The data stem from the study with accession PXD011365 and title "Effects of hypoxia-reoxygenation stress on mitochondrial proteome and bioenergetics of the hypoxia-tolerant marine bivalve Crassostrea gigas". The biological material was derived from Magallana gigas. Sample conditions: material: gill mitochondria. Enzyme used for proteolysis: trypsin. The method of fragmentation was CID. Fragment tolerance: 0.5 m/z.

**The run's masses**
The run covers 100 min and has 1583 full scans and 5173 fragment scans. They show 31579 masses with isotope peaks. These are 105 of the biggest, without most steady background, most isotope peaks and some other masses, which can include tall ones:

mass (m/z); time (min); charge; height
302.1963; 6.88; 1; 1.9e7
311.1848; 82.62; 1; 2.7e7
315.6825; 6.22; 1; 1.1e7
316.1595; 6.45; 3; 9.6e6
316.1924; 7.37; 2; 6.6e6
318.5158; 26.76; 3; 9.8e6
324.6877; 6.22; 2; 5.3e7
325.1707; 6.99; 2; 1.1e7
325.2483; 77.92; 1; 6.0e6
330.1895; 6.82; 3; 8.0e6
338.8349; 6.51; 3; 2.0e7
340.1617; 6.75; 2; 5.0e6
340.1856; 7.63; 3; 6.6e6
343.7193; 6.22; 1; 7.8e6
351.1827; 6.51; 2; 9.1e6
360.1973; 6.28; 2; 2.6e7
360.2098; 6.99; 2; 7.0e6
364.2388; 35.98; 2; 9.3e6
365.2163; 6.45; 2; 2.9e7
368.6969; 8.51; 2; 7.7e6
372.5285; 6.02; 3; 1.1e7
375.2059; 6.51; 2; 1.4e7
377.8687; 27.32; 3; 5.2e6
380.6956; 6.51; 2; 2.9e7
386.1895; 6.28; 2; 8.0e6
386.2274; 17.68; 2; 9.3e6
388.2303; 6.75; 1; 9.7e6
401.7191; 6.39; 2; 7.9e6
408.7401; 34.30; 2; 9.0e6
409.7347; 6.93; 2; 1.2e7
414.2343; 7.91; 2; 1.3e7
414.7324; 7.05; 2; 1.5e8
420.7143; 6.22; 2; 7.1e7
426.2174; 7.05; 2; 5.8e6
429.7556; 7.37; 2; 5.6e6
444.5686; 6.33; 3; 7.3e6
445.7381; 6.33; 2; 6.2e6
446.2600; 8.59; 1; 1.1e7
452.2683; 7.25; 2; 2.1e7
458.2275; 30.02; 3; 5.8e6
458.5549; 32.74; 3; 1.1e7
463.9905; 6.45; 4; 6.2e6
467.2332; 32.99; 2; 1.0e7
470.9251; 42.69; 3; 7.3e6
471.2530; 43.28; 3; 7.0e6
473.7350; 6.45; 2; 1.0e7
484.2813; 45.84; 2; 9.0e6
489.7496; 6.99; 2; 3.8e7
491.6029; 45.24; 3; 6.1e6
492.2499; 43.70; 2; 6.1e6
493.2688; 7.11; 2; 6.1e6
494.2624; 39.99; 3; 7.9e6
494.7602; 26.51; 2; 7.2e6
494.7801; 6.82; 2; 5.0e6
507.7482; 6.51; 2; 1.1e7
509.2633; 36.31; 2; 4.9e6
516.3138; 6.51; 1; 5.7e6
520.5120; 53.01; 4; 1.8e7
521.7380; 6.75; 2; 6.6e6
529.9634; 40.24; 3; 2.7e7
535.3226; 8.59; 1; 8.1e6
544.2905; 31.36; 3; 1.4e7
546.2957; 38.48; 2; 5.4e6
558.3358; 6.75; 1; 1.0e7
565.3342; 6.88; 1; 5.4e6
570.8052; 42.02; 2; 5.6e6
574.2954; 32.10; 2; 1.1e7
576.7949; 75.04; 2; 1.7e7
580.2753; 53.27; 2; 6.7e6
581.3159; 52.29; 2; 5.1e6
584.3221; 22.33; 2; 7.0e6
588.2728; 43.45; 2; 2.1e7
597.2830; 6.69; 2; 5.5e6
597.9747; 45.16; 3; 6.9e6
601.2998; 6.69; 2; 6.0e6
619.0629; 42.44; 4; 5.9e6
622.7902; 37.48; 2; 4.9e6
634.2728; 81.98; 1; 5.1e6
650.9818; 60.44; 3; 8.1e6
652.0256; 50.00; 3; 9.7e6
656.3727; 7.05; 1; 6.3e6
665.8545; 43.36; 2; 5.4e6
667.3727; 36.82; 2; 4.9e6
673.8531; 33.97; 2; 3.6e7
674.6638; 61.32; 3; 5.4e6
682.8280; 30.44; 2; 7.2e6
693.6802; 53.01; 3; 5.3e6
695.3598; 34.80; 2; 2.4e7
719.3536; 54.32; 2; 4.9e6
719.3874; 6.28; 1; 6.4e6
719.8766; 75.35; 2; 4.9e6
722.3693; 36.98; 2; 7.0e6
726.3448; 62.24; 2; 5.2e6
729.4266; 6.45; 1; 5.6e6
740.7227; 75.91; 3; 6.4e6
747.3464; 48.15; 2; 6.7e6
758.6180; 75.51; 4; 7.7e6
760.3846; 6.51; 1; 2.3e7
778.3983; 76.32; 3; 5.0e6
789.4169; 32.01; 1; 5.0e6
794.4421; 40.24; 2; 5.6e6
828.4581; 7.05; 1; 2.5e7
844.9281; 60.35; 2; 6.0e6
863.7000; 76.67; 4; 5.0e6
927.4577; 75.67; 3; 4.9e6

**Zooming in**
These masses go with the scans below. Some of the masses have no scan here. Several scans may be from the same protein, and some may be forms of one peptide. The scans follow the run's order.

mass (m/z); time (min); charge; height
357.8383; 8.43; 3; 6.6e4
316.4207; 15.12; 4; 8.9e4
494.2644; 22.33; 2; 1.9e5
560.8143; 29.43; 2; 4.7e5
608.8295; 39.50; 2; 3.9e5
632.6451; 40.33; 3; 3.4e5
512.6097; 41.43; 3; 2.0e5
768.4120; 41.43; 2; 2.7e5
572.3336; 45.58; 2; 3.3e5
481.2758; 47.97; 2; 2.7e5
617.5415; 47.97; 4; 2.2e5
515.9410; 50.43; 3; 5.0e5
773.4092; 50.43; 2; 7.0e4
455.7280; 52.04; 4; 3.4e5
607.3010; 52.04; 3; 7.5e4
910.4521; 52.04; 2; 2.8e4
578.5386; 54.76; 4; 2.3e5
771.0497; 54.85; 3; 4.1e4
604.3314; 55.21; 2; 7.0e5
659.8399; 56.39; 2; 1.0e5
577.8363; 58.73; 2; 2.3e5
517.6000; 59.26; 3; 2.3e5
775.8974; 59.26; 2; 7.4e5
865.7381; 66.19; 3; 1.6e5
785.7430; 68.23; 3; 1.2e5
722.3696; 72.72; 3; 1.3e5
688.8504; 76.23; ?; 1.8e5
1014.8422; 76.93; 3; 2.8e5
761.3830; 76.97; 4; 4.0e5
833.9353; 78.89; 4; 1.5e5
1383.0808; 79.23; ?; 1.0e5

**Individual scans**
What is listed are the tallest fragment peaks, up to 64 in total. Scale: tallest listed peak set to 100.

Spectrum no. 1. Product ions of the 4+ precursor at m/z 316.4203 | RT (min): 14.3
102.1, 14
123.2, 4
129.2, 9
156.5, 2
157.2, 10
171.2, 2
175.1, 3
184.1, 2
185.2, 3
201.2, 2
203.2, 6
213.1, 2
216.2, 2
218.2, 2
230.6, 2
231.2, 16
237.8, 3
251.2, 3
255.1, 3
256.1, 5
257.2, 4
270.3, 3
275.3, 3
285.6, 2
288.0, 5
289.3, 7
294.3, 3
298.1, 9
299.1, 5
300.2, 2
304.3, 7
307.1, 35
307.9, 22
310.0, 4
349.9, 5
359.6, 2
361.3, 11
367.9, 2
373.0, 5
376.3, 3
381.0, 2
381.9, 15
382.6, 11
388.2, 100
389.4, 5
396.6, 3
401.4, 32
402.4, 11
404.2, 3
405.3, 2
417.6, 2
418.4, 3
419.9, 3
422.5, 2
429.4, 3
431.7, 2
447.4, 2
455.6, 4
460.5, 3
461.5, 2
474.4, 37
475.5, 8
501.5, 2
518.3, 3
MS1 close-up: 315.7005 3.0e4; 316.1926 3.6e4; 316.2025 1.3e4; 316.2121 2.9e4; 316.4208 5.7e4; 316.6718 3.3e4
Possible peptides: no confident match

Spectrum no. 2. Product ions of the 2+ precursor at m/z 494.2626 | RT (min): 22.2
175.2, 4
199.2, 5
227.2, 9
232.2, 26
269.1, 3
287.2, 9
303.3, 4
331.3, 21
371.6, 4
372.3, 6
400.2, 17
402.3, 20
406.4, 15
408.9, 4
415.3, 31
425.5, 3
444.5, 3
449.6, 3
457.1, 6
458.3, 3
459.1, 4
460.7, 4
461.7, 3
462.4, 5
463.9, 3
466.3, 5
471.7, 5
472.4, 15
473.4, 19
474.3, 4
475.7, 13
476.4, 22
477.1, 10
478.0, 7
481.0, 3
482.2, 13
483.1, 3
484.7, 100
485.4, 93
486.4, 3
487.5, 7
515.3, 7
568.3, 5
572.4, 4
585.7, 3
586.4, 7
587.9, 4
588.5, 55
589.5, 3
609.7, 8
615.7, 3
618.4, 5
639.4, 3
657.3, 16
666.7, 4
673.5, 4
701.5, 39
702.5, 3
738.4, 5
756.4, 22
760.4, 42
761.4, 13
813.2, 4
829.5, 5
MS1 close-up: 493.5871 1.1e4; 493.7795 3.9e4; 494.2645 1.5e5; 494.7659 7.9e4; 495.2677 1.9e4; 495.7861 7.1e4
Possible peptides: {"ASQIDAAVGR": 0.99}
Protein: Laminin subunit alpha (CGI_10026821, K1R0Q6, Magallana gigas)
Peak annotations:
mz,ion
175.2,y1 +R
232.2,y2 +G
331.3,y3 +V
402.3,y4 +A
473.4,y5 +A
588.5,y6 +D
701.5,y7 +I
829.5,y8 +Q
415.3,y8(2+)
287.2,b3 +ASQ
400.2,b4 +I
515.3,b5 +D
586.4,b6 +A
657.3,b7 +A
756.4,b8 +V
406.4,y8-18(2+)
269.1,b3-18
568.3,b6-18
639.4,b7-18
738.4,b8-18
372.3,a4
485.4,parent-18(2+)
474.3,y5+i
589.5,y6+i
702.5,y7+i

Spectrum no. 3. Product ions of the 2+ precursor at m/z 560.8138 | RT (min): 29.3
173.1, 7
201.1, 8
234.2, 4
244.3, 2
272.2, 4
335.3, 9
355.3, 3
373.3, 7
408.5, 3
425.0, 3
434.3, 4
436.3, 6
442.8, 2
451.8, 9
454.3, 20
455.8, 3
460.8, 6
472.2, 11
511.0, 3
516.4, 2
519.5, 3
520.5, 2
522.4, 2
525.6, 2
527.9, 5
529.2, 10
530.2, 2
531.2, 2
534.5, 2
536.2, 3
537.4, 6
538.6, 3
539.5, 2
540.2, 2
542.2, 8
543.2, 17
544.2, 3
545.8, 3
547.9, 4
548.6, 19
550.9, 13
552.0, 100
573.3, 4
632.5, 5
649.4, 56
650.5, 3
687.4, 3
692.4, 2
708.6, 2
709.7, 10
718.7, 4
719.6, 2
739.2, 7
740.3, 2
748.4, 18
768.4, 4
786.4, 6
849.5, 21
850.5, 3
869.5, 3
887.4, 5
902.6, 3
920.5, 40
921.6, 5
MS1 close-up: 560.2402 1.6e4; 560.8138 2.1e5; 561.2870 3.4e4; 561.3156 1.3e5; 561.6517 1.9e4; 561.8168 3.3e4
Possible peptides: {"SLATVTNVTSK": 0.99}
Protein: very-long-chain enoyl-CoA reductase (CGI_10024580, K1QQE6, Magallana gigas)
Peak annotations:
mz,ion
234.2,y2 +SK
335.3,y3 +T
434.3,y4 +V
548.6,y5 +N
649.4,y6 +T
748.4,y7 +V
849.5,y8 +T
920.5,y9 +A
201.1,b2 +SL
272.2,b3 +A
373.3,b4 +T
472.2,b5 +V
573.3,b6 +T
687.4,b7 +N
786.4,b8 +V
887.4,b9 +T
902.6,y9-18
451.8,y9-18(2+)
355.3,b4-18
454.3,b5-18
768.4,b8-18
869.5,b9-18
173.1,a2
244.3,a3
552.0,parent-18(2+)
650.5,y6+i
850.5,y8+i
921.6,y9+i

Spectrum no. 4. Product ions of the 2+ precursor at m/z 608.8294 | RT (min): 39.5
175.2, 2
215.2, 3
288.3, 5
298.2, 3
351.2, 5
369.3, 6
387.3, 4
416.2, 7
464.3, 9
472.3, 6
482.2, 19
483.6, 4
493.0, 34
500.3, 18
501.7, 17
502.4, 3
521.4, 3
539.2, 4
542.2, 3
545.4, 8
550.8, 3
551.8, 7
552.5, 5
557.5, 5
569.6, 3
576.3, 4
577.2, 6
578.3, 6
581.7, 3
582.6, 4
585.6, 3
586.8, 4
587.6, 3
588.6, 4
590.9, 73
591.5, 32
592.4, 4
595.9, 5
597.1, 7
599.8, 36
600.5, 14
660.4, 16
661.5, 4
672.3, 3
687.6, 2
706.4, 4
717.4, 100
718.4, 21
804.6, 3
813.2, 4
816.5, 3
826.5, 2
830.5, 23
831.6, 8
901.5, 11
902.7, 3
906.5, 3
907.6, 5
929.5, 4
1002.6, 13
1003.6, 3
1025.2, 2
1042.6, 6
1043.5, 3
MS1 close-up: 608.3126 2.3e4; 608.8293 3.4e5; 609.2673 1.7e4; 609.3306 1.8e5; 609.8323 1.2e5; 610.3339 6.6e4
Possible peptides: {"LTTALGDEQIR": 0.99}
Protein: Dynein heavy chain 6, axonemal (CGI_10020015, K1QKN4, Magallana gigas)
Peak annotations:
mz,ion
175.2,y1 +R
545.4,y4 +EQI
660.4,y5 +D
717.4,y6 +G
830.5,y7 +L
901.5,y8 +A
1002.6,y9 +T
501.7,y9(2+)
215.2,b2 +LT
387.3,b4 +TA
500.3,b5 +L
557.5,b6 +G
672.3,b7 +D
929.5,b9 +EQ
1042.6,b10 +I
493.0,y9-18(2+)
298.2,b3-18
369.3,b4-18
482.2,b5-18
599.8,parent-18(2+)
661.5,y5+i
718.4,y6+i
831.6,y7+i
902.7,y8+i
1003.6,y9+i
1043.5,b10+i

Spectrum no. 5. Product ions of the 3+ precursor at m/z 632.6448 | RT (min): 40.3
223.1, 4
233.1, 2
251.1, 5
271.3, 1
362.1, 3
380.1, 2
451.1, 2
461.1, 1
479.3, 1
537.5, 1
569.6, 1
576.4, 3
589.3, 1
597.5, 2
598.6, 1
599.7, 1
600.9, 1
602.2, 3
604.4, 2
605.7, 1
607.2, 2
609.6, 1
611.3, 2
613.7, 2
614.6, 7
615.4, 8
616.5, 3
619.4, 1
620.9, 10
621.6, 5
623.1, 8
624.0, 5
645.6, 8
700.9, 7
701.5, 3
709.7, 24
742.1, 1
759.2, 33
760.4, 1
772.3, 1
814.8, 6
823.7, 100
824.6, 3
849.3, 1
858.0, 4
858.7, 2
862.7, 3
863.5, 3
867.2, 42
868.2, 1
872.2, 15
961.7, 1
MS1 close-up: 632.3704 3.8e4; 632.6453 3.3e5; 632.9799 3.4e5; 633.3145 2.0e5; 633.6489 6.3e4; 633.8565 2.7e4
Possible peptides: {"YSEVQSQLVEEEEKAK": 0.99}
Protein: Myosin heavy chain, non-muscle (CGI_10008717, K1QXX7, Magallana gigas)
Peak annotations:
mz,ion
602.2,y10(2+)
645.6,y11(2+) +S
709.7,y12(2+) +Q
759.2,y13(2+) +V
823.7,y14(2+) +E
867.2,y15(2+) +S
251.1,b2 +YS
380.1,b3 +E
858.0,y15-18(2+)
233.1,b2-18
362.1,b3-18
223.1,a2

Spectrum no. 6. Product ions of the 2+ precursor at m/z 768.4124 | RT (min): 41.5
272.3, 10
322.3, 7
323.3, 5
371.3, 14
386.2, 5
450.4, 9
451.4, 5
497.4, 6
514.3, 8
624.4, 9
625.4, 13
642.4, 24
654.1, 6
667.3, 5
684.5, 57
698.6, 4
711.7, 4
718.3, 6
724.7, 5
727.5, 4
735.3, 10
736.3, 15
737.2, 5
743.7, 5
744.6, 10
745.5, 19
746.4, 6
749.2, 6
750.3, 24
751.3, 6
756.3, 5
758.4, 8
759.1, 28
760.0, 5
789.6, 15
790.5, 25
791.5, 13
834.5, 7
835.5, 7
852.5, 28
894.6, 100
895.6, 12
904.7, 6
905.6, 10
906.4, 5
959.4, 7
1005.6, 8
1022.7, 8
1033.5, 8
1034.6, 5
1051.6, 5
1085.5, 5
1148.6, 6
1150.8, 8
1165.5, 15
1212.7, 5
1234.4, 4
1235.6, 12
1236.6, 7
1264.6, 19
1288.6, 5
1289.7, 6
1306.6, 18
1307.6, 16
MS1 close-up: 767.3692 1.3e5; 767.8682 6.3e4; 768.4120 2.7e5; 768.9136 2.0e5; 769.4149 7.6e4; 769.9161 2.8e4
Possible peptides: {"SGLQQQPLPTDVPR": 0.99}
Protein: Cytochrome c oxidase assembly protein COX15-like protein (A0A8W8IMK4, Magallana gigas)
Peak annotations:
mz,ion
272.3,y2 +PR
371.3,y3 +V
684.5,y6 +PTD
894.6,y8 +PL
1150.8,y10 +QQ
386.2,b4
514.3,b5 +Q
642.4,b6 +Q
852.5,b8 +PL
1165.5,b11 +PTD
1264.6,b12 +V
1005.6,y9-17
497.4,b5-17
624.4,b6-18
625.4,b6-17
834.5,b8-18
835.5,b8-17
1033.5,b10-17
1148.6,b11-17
895.6,y8+i
1034.6,b10-17+i

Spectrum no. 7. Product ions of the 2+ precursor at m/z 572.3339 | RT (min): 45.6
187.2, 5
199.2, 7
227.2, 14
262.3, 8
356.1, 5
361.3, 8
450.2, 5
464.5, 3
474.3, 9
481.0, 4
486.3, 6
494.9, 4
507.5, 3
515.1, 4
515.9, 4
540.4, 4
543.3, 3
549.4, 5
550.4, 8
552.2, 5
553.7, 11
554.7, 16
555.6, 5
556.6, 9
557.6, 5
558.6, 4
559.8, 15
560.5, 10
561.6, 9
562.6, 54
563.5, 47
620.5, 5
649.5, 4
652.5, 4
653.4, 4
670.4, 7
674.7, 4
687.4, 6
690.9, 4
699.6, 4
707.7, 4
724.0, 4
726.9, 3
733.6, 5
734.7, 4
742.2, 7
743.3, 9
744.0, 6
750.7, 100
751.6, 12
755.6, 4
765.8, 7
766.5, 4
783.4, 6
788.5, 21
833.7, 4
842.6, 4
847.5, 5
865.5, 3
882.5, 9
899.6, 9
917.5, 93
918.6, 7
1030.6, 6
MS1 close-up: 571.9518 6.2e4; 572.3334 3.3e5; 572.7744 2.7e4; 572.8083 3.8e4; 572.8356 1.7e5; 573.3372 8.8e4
Possible peptides: {"ILETNVLVDK": 0.99}
Protein: Dynein heavy chain 6, axonemal (CGI_10020015, K1QKN4, Magallana gigas)
Peak annotations:
mz,ion
262.3,y2 +DK
361.3,y3 +V
474.3,y4 +L
687.4,y6 +NV
788.5,y7 +T
917.5,y8 +E
1030.6,y9 +L
515.9,y9(2+)
227.2,b2 +IL
783.4,b7
882.5,b8 +V
899.6,y8-18
652.5,b6-18
653.4,b6-17
865.5,b8-17
199.2,a2
543.3,a5
918.6,y8+i

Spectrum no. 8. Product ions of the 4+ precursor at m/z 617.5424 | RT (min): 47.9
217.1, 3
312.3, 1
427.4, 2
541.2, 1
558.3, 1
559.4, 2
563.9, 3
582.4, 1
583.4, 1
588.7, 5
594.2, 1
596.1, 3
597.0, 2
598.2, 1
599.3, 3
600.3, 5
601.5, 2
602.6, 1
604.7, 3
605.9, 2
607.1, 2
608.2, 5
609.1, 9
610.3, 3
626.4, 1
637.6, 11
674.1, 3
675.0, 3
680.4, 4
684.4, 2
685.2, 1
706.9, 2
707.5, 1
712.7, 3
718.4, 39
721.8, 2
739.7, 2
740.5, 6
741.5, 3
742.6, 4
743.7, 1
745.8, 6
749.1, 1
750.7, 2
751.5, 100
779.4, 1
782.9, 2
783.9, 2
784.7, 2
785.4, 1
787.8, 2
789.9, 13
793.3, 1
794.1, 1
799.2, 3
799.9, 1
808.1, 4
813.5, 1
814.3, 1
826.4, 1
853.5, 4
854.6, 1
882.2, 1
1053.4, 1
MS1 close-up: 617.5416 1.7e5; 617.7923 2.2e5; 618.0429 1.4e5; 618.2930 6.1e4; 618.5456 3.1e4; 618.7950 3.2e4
Possible peptides: {"TDVNQFHEETADNILNDQHVK": 0.99}
Protein: Macoilin (CGI_10012754, K1QA81, Magallana gigas)
Peak annotations:
mz,ion
740.5,y6
853.5,y7 +L
637.6,y16(3+)
718.4,y18(3+) +NQ
217.1,b2 +TD
751.5,b13(2+)
808.1,b14(2+) +I
741.5,y6+i
854.6,y7+i

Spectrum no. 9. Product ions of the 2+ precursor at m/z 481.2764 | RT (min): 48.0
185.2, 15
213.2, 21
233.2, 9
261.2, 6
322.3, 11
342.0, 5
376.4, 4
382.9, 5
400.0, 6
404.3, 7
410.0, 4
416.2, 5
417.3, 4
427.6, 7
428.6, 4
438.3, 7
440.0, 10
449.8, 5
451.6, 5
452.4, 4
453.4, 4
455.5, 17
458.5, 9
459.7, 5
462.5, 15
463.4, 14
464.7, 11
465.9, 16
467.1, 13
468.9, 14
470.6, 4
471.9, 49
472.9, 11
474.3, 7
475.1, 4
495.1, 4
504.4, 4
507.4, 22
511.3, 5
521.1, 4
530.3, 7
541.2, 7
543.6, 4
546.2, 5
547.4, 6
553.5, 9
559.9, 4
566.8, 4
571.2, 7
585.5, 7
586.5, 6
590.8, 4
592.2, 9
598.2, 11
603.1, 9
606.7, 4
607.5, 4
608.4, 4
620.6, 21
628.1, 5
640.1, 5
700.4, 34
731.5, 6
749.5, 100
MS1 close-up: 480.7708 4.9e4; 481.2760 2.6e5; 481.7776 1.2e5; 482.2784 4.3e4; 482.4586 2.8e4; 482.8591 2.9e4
Possible peptides: {"LVEINAFR": 0.95}
Protein: Dynein heavy chain 6, axonemal (CGI_10020015, K1QKN4, Magallana gigas)
Peak annotations:
mz,ion
322.3,y2 +FR
507.4,y4 +NA
749.5,y6 +EI
213.2,b2 +LV
455.5,b4 +EI
731.5,y6-18
185.2,a2
471.9,parent-18(2+)

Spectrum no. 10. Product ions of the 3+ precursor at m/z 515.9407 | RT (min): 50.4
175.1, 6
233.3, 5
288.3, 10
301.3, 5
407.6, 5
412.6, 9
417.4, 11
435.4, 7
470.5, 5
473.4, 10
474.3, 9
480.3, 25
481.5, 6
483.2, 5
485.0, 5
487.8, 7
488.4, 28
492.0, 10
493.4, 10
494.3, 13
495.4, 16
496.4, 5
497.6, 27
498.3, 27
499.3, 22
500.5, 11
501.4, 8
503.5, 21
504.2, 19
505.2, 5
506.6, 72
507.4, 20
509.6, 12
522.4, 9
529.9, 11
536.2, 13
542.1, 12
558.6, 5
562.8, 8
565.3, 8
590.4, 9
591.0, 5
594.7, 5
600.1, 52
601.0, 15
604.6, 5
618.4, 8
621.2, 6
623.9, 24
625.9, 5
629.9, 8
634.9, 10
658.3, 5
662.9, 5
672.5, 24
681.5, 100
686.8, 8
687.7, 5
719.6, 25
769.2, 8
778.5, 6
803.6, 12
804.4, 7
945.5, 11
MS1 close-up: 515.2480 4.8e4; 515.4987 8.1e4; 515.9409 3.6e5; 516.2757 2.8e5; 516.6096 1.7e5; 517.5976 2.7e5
Possible peptides: {"ALDSLDKSDIAELR": 0.99}
Protein: Dynein heavy chain 6, axonemal (CGI_10020015, K1QKN4, Magallana gigas)
Peak annotations:
mz,ion
175.1,y1 +R
288.3,y2 +L
417.4,y3 +E
488.4,y4 +A
803.6,y7 +SDI
623.9,y11(2+)
681.5,y12(2+) +D
945.5,b9
473.4,b9(2+)
529.9,b10(2+) +I
629.9,b12(2+) +AE
686.8,b13(2+) +L
804.4,y7+i

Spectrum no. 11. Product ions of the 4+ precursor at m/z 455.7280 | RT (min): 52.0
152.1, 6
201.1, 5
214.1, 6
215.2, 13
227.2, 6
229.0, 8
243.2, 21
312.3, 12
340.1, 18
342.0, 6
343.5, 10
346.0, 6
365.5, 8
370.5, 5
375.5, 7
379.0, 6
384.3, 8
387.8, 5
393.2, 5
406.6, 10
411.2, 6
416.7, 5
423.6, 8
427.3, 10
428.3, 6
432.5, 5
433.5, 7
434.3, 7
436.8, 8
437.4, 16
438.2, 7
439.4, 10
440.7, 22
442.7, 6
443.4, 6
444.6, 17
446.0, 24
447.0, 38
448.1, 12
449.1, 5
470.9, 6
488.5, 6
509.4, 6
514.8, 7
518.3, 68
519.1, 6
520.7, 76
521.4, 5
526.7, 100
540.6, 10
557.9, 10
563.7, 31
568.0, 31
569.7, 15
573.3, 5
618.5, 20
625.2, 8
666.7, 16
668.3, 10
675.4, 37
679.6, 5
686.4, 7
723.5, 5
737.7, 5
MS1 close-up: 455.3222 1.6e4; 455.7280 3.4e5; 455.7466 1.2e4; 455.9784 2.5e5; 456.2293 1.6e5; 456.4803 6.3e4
Possible peptides: {"LEDLNTVLHQTEDHR": 0.99}
Protein: V-type proton ATPase subunit a (A0A8W8MP18, Magallana gigas)
Peak annotations:
mz,ion
312.3,y2 +HR
427.3,y3 +D
568.0,y9(2+)
618.5,y10(2+) +T
675.4,y11(2+) +N
526.7,y13(3+) +DL
243.2,b2 +LE
686.4,b6
668.3,b6-18
215.2,a2
340.1,b3-18 or y8-18(3+)
518.3,y8(2+) or b9(2+)

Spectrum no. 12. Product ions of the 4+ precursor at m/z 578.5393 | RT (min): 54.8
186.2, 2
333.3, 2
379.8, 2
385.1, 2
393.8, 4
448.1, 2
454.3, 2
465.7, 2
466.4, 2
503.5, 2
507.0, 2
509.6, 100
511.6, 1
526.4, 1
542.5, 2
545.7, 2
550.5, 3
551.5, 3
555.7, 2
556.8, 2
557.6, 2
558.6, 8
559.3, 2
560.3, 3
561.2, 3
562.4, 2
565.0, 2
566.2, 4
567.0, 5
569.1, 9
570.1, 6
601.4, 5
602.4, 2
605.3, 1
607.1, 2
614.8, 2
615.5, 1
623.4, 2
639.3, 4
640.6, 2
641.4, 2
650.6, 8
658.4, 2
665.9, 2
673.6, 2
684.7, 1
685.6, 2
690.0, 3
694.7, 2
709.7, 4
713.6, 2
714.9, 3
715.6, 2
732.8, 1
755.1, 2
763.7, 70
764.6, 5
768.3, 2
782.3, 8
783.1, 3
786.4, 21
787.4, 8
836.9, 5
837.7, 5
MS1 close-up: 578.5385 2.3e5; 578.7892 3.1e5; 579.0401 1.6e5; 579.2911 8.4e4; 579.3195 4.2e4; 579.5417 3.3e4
Possible peptides: {"GKPNELFPEAEFESHQLPGGK": 0.90}
Protein: Cilia- and flagella-associated protein 43 (A0A8W8INT8, Magallana gigas)
Peak annotations:
mz,ion
550.5,y10(2+)
614.8,y11(2+) +E
650.6,y12(2+) +A
714.9,y13(2+) +E
763.7,y14(2+) +P
509.6,y14(3+)
836.9,y15(2+) +F
558.6,y15(3+)
639.3,b6
786.4,b7 +F
454.3,y5-17
787.4,b7+i

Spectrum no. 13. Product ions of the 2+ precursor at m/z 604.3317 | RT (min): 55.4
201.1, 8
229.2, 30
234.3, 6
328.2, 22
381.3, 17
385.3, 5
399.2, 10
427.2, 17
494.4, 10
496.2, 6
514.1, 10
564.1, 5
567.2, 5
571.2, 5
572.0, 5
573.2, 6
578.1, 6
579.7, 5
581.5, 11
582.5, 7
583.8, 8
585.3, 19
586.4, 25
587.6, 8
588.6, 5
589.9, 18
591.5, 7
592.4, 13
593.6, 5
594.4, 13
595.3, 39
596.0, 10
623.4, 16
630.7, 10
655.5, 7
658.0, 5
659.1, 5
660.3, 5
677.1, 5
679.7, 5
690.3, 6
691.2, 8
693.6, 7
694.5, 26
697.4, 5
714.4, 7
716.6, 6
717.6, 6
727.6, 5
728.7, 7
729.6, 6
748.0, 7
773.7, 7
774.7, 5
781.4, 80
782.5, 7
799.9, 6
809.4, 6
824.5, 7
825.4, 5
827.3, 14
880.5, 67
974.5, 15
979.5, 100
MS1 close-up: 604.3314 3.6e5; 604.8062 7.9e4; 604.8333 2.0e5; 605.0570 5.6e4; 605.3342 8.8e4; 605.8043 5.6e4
Possible peptides: {"VEVVSAELFSK": 0.99}
Protein: Cytochrome c oxidase subunit 2 (COX2, A0A0G2R561, Magallana gigas)
Peak annotations:
mz,ion
234.3,y2 +SK
381.3,y3 +F
494.4,y4 +L
623.4,y5 +E
694.5,y6 +A
781.4,y7 +S
880.5,y8 +V
979.5,y9 +V
229.2,b2 +VE
328.2,b3 +V
427.2,b4 +V
514.1,b5 +S
585.3,b6 +A
714.4,b7 +E
827.3,b8 +L
974.5,b9 +F
496.2,b5-18
567.2,b6-18
809.4,b8-18
201.1,a2
399.2,a4
595.3,parent-18(2+)
782.5,y7+i

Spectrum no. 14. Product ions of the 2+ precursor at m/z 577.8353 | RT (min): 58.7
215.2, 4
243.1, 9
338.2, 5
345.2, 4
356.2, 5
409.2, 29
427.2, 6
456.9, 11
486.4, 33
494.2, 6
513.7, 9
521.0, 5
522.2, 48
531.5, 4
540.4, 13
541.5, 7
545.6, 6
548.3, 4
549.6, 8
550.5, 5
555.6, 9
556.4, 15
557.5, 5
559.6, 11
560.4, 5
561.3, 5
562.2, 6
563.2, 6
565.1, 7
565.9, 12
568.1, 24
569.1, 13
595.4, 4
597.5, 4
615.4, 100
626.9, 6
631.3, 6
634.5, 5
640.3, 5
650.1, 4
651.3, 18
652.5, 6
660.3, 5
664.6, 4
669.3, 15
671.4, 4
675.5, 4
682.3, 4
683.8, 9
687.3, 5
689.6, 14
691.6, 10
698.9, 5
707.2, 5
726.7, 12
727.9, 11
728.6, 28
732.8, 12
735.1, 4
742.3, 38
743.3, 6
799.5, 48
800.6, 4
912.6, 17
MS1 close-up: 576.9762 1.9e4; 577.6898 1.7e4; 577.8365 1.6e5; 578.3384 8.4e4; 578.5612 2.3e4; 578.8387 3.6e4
Possible peptides: {"ELIALEPELK": 0.99}
Protein: Dynein heavy chain 6, axonemal (CGI_10020015, K1QKN4, Magallana gigas)
Peak annotations:
mz,ion
486.4,y4
615.4,y5 +E
728.6,y6 +L
799.5,y7 +A
912.6,y8 +I
456.9,y8(2+)
243.1,b2 +EL
427.2,b4 +IA
540.4,b5 +L
597.5,y5-18
338.2,b3-18
409.2,b4-18
215.2,a2
800.6,y7+i

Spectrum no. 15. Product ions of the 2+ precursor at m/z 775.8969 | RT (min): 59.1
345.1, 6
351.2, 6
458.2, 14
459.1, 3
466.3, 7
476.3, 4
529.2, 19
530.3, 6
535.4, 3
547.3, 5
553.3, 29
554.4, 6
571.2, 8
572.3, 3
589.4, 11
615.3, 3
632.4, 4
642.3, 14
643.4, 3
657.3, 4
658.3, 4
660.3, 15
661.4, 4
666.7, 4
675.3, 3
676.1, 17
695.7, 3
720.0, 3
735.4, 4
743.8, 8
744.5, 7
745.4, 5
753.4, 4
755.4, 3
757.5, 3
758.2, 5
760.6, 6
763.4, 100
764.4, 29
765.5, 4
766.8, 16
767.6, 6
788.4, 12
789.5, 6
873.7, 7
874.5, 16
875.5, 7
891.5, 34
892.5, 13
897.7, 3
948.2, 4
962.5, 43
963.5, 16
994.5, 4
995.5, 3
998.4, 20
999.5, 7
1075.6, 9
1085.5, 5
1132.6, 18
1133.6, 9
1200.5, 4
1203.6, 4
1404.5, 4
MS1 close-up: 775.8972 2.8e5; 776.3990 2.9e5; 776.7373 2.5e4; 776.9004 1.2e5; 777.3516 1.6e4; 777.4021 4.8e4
Possible peptides: {"ISFAGLAQPISDGM[Oxidation]K": 0.99}
Protein: NADH-ubiquinone oxidoreductase chain 1 (Q9T7K1, Magallana gigas)
Peak annotations:
mz,ion
351.2,y3 +GM[Oxidation]K
466.3,y4 +D
553.3,y5 +S
763.4,y7 +PI
891.5,y8 +Q
962.5,y9 +A
1075.6,y10 +L
1132.6,y11 +G
1203.6,y12 +A
676.1,y13(2+) +F
476.3,b5
589.4,b6 +L
660.3,b7 +A
788.4,b8 +Q
1085.5,b11 +PIS
458.2,b5-18
642.3,b7-18
632.4,a7
760.6,a8
766.8,parent-18(2+)
459.1,b5-18+i
554.4,y5+i
643.4,b7-18+i
661.4,b7+i
764.4,y7+i
789.5,b8+i
892.5,y8+i
963.5,y9+i
1133.6,y11+i

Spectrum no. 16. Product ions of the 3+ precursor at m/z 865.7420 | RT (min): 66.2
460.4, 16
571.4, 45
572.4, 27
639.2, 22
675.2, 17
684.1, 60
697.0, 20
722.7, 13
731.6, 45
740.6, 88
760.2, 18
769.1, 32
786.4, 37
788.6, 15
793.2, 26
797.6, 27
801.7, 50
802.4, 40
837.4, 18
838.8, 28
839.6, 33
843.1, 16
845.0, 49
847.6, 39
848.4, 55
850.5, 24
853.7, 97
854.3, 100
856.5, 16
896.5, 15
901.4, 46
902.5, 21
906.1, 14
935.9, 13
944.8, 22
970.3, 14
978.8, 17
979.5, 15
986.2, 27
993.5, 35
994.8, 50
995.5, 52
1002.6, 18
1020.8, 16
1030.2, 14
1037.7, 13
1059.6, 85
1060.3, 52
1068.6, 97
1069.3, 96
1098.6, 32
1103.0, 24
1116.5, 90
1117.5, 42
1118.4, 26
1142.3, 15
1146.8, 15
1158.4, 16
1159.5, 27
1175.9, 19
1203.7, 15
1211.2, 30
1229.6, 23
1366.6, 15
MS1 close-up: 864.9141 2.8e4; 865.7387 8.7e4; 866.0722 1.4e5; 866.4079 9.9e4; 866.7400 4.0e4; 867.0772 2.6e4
Possible peptides: {"SGTDVFTERPLYIGGTDFTM[Oxidation]SER": 0.99}
Protein: Laminin subunit alpha (CGI_10026821, K1R0Q6, Magallana gigas)
Peak annotations:
mz,ion
639.2,y5
786.4,y6 +F
901.4,y7 +D
1002.6,y8 +T
1059.6,y9 +G
1116.5,y10 +G
1229.6,y11 +I
697.0,y12(2+) +Y
944.8,y16(2+)
994.8,y17(2+) +T
1068.6,y18(2+) +F
1175.9,y20(2+) +DV
460.4,b5
837.4,b8 +FTE
993.5,b9 +R
1203.7,b11 +PL
1366.6,b12 +Y
684.1,b12(2+)
740.6,b13(2+) +I
769.1,b14(2+) +G
797.6,b15(2+) +G
1103.0,b20(2+)
1146.8,b21(2+) +S
1211.2,b22(2+) +E
986.2,y17-18(2+)
788.6,b15-18(2+)
896.5,b17-18(2+)
970.3,b18-18(2+)
902.5,y7+i
1117.5,y10+i

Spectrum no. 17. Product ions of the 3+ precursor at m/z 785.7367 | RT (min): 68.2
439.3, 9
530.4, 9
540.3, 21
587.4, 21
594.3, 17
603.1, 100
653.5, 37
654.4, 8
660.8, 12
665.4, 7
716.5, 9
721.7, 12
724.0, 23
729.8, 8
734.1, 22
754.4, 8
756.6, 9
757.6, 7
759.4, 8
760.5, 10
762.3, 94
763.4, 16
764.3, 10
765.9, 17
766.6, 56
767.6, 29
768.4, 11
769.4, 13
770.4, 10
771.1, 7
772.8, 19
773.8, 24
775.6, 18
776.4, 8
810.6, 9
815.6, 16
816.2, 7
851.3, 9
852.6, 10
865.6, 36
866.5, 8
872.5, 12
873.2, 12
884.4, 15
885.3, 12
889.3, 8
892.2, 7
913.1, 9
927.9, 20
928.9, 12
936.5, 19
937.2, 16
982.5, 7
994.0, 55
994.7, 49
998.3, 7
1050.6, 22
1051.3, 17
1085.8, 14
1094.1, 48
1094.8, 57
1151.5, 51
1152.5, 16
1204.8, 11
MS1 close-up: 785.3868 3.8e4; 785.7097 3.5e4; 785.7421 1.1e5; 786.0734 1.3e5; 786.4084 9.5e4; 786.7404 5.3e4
Possible peptides: {"APSLDQNYFDPNKVIIYTTR": 0.99}
Protein: BSD domain-containing protein (A0A8W8HY89, Magallana gigas)
Peak annotations:
mz,ion
540.3,y4
653.5,y5 +I
766.6,y6 +I
865.6,y7 +V
1204.8,y10 +PNK
603.1,y10(2+)
660.8,y11(2+) +D
734.1,y12(2+) +F
815.6,y13(2+) +Y
936.5,y15(2+) +QN
994.0,y16(2+) +D
1050.6,y17(2+) +L
1094.1,y18(2+) +S
762.3,y19(3+) +P
1151.5,b10
872.5,y14(2+) or b8-17
654.4,y5+i
767.6,y6+i
866.5,y7+i
1152.5,b10+i

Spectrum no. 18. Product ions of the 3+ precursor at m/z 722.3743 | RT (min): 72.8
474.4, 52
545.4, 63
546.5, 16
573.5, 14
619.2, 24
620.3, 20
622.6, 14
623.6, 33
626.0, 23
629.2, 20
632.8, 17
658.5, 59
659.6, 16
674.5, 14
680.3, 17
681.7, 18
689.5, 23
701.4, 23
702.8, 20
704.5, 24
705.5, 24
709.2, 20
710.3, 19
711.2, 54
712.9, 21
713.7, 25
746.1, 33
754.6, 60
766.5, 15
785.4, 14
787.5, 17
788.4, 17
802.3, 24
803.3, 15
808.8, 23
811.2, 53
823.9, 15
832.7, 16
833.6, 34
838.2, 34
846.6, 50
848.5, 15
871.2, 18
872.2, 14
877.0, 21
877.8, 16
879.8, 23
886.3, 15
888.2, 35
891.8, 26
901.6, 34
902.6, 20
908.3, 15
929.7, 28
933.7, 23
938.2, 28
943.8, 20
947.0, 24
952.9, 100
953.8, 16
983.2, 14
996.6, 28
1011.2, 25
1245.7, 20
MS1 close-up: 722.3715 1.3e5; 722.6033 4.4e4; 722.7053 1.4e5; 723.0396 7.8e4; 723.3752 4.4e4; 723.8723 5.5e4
Possible peptides: {"NFEQQNFKDLNELASIVR": 0.90}
Protein: Dynein heavy chain 6, axonemal (CGI_10020015, K1QKN4, Magallana gigas)
Peak annotations:
mz,ion
474.4,y4
545.4,y5 +A
658.5,y6 +L
787.5,y7 +E
901.6,y8 +N
823.9,y14(2+)
888.2,y15(2+) +Q
952.9,y16(2+) +E
908.3,b7
632.8,b10(2+) +KDL
754.6,b12(2+) +NE
811.2,b13(2+) +L
846.6,b14(2+) +A
629.2,b5-18 or y11(2+)
546.5,y5+i
659.6,y6+i
902.6,y8+i

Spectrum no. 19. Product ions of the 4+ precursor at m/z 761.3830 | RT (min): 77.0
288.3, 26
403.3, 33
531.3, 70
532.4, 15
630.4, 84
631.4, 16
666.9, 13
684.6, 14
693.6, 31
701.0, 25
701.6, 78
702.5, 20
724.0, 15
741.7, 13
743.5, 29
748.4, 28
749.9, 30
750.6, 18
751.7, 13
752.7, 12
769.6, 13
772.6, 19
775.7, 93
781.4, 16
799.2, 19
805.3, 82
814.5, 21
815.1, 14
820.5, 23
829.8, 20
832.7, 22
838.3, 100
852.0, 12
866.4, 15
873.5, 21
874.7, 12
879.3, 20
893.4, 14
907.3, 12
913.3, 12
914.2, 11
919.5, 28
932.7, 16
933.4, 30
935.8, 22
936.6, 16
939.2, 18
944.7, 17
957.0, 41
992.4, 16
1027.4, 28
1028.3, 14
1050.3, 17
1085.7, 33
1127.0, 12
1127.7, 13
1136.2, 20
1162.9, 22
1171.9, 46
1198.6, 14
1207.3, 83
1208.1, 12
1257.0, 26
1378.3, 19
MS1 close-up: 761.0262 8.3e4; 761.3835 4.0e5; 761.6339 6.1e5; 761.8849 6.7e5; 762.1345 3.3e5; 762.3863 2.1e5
Possible peptides: {"DLNEELEALKTELEENLDATAAVQDIR": 0.99}
Protein: Myosin heavy chain, non-muscle (CGI_10008717, K1QXX7, Magallana gigas)
Peak annotations:
mz,ion
288.3,y2 +IR
403.3,y3 +D
531.3,y4 +Q
630.4,y5 +V
701.6,y6 +A
772.6,y7 +A
873.5,y8 +T
829.8,y15(2+)
939.2,y25(3+)
1027.4,b9
693.6,b12(2+) +KTE
749.9,b13(2+) +L
814.5,b14(2+) +E
879.3,b15(2+) +E
992.4,b17(2+) +NL
1050.3,b18(2+) +D
1085.7,b19(2+) +A
1136.2,b20(2+) +T
1171.9,b21(2+) +A
1207.3,b22(2+) +A
1257.0,b23(2+) +V
1378.3,b25(2+) +QD
944.7,y9 or y17(2+)
532.4,y4+i
631.4,y5+i
702.5,y6+i
874.7,y8+i
1028.3,b9+i

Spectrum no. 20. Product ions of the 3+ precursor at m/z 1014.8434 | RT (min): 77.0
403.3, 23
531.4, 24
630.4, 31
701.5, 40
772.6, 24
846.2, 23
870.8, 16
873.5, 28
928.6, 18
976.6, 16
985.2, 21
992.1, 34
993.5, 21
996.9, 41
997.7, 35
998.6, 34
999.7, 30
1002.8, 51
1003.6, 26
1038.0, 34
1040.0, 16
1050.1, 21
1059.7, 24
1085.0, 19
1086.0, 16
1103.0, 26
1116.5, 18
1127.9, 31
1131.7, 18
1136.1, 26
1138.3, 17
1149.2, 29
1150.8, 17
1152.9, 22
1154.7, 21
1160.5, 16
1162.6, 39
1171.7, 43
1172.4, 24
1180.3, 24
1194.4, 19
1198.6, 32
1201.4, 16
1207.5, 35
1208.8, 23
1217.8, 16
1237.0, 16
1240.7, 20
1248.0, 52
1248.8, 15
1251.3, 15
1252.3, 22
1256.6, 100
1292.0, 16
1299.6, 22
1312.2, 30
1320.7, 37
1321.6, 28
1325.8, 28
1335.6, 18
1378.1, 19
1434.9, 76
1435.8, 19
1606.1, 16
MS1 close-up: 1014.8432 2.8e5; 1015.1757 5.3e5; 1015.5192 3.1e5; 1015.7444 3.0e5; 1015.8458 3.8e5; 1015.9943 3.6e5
The same neutral mass as scan 19, in a different charge state and at about the same time. Shared peaks include scan 19's b22(2+), b25(2+), y3, y4, y5, y6, y7 and y8.
Possible peptides: {"DLNEELEALKTELEENLDATAAVQDIR": 0.90}
Protein: Myosin heavy chain, non-muscle (CGI_10008717, K1QXX7, Magallana gigas)
Peak annotations:
mz,ion
403.3,y3 +DIR
531.4,y4 +Q
630.4,y5 +V
701.5,y6 +A
772.6,y7 +A
873.5,y8 +T
1059.7,y10 +DA
976.6,y26(3+)
1050.1,b18(2+)
1136.1,b20(2+) +AT
1171.7,b21(2+) +A
1207.5,b22(2+) +A
1320.7,b24(2+) +VQ
1378.1,b25(2+) +D
1434.9,b26(2+) +I
1154.7,y11-18
1162.6,b21-18(2+)
1256.6,b11 or b23(2+)

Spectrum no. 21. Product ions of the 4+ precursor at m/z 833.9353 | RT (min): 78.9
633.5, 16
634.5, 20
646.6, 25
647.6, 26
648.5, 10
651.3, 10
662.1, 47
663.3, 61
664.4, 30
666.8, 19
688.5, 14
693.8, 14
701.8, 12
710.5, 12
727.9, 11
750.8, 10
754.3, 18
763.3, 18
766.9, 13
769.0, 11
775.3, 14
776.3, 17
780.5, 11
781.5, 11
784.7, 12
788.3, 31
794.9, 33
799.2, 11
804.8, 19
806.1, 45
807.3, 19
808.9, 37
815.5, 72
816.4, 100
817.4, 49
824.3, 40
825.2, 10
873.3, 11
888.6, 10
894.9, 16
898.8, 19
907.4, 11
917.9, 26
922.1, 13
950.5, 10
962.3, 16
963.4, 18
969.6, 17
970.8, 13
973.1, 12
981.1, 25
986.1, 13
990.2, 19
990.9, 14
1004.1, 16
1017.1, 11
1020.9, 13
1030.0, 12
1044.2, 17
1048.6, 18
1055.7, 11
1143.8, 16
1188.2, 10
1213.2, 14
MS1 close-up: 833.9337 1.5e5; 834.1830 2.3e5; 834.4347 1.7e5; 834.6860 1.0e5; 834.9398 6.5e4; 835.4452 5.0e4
Possible peptides: not identified

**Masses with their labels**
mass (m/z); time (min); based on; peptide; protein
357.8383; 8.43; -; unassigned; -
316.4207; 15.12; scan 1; unassigned; -
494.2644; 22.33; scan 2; ASQIDAAVGR; Laminin subunit alpha (K1R0Q6)
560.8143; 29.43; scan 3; SLATVTNVTSK; very-long-chain enoyl-CoA reductase (K1QQE6)
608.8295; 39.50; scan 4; LTTALGDEQIR; Dynein heavy chain 6, axonemal (K1QKN4)
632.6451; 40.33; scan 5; YSEVQSQLVEEEEKAK; Myosin heavy chain, non-muscle (K1QXX7)
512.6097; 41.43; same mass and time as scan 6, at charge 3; SGLQQQPLPTDVPR; Cytochrome c oxidase assembly protein COX15-like protein (A0A8W8IMK4)
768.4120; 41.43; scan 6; SGLQQQPLPTDVPR; Cytochrome c oxidase assembly protein COX15-like protein (A0A8W8IMK4)
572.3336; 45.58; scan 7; ILETNVLVDK; Dynein heavy chain 6, axonemal (K1QKN4)
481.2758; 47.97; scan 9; LVEINAFR; Dynein heavy chain 6, axonemal (K1QKN4)
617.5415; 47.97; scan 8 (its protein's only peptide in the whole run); TDVNQFHEETADNILNDQHVK; Macoilin (K1QA81) (rests on one peptide)
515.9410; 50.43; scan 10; ALDSLDKSDIAELR; Dynein heavy chain 6, axonemal (K1QKN4)
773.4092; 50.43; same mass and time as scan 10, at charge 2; ALDSLDKSDIAELR; Dynein heavy chain 6, axonemal (K1QKN4)
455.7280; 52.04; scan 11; LEDLNTVLHQTEDHR; V-type proton ATPase subunit a (A0A8W8MP18)
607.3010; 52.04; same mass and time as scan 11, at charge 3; LEDLNTVLHQTEDHR; V-type proton ATPase subunit a (A0A8W8MP18)
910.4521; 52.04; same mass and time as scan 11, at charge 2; LEDLNTVLHQTEDHR; V-type proton ATPase subunit a (A0A8W8MP18)
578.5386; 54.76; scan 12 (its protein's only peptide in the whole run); GKPNELFPEAEFESHQLPGGK; Cilia- and flagella-associated protein 43 (A0A8W8INT8) (rests on one peptide)
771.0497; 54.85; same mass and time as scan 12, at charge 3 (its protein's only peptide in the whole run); GKPNELFPEAEFESHQLPGGK; Cilia- and flagella-associated protein 43 (A0A8W8INT8) (rests on one peptide)
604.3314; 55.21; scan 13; VEVVSAELFSK; COX2
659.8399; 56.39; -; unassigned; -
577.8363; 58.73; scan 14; ELIALEPELK; Dynein heavy chain 6, axonemal (K1QKN4)
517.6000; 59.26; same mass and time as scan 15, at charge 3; ISFAGLAQPISDGM[Oxidation]K; NADH-ubiquinone oxidoreductase chain 1 (Q9T7K1)
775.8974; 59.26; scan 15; ISFAGLAQPISDGM[Oxidation]K; NADH-ubiquinone oxidoreductase chain 1 (Q9T7K1)
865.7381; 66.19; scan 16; SGTDVFTERPLYIGGTDFTM[Oxidation]SER; Laminin subunit alpha (K1R0Q6)
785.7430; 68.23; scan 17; APSLDQNYFDPNKVIIYTTR; BSD domain-containing protein (A0A8W8HY89)
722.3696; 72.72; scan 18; NFEQQNFKDLNELASIVR; Dynein heavy chain 6, axonemal (K1QKN4)
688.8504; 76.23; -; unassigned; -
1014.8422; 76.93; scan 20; DLNEELEALKTELEENLDATAAVQDIR; Myosin heavy chain, non-muscle (K1QXX7)
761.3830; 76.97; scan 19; DLNEELEALKTELEENLDATAAVQDIR; Myosin heavy chain, non-muscle (K1QXX7)
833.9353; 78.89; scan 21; unassigned; -
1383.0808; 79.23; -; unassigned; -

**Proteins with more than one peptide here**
- Scans 2 and 16: 2 peptides of Laminin subunit alpha (CGI_10026821, K1R0Q6, Magallana gigas). These scans cover residues 2409-2418 and 3177-3199 of its 3659 residues.
- Scans 4, 7, 9, 10, 14 and 18: 6 peptides of Dynein heavy chain 6, axonemal (CGI_10020015, K1QKN4, Magallana gigas). These scans cover residues 981-988, 1326-1343, 2655-2664, 2668-2677, 2742-2755 and 2923-2933 of its 4552 residues.
- Scans 5, 19 and 20: 2 peptides of Myosin heavy chain, non-muscle (CGI_10008717, K1QXX7, Magallana gigas). These scans cover residues 772-787 and 907-933 of its 1727 residues.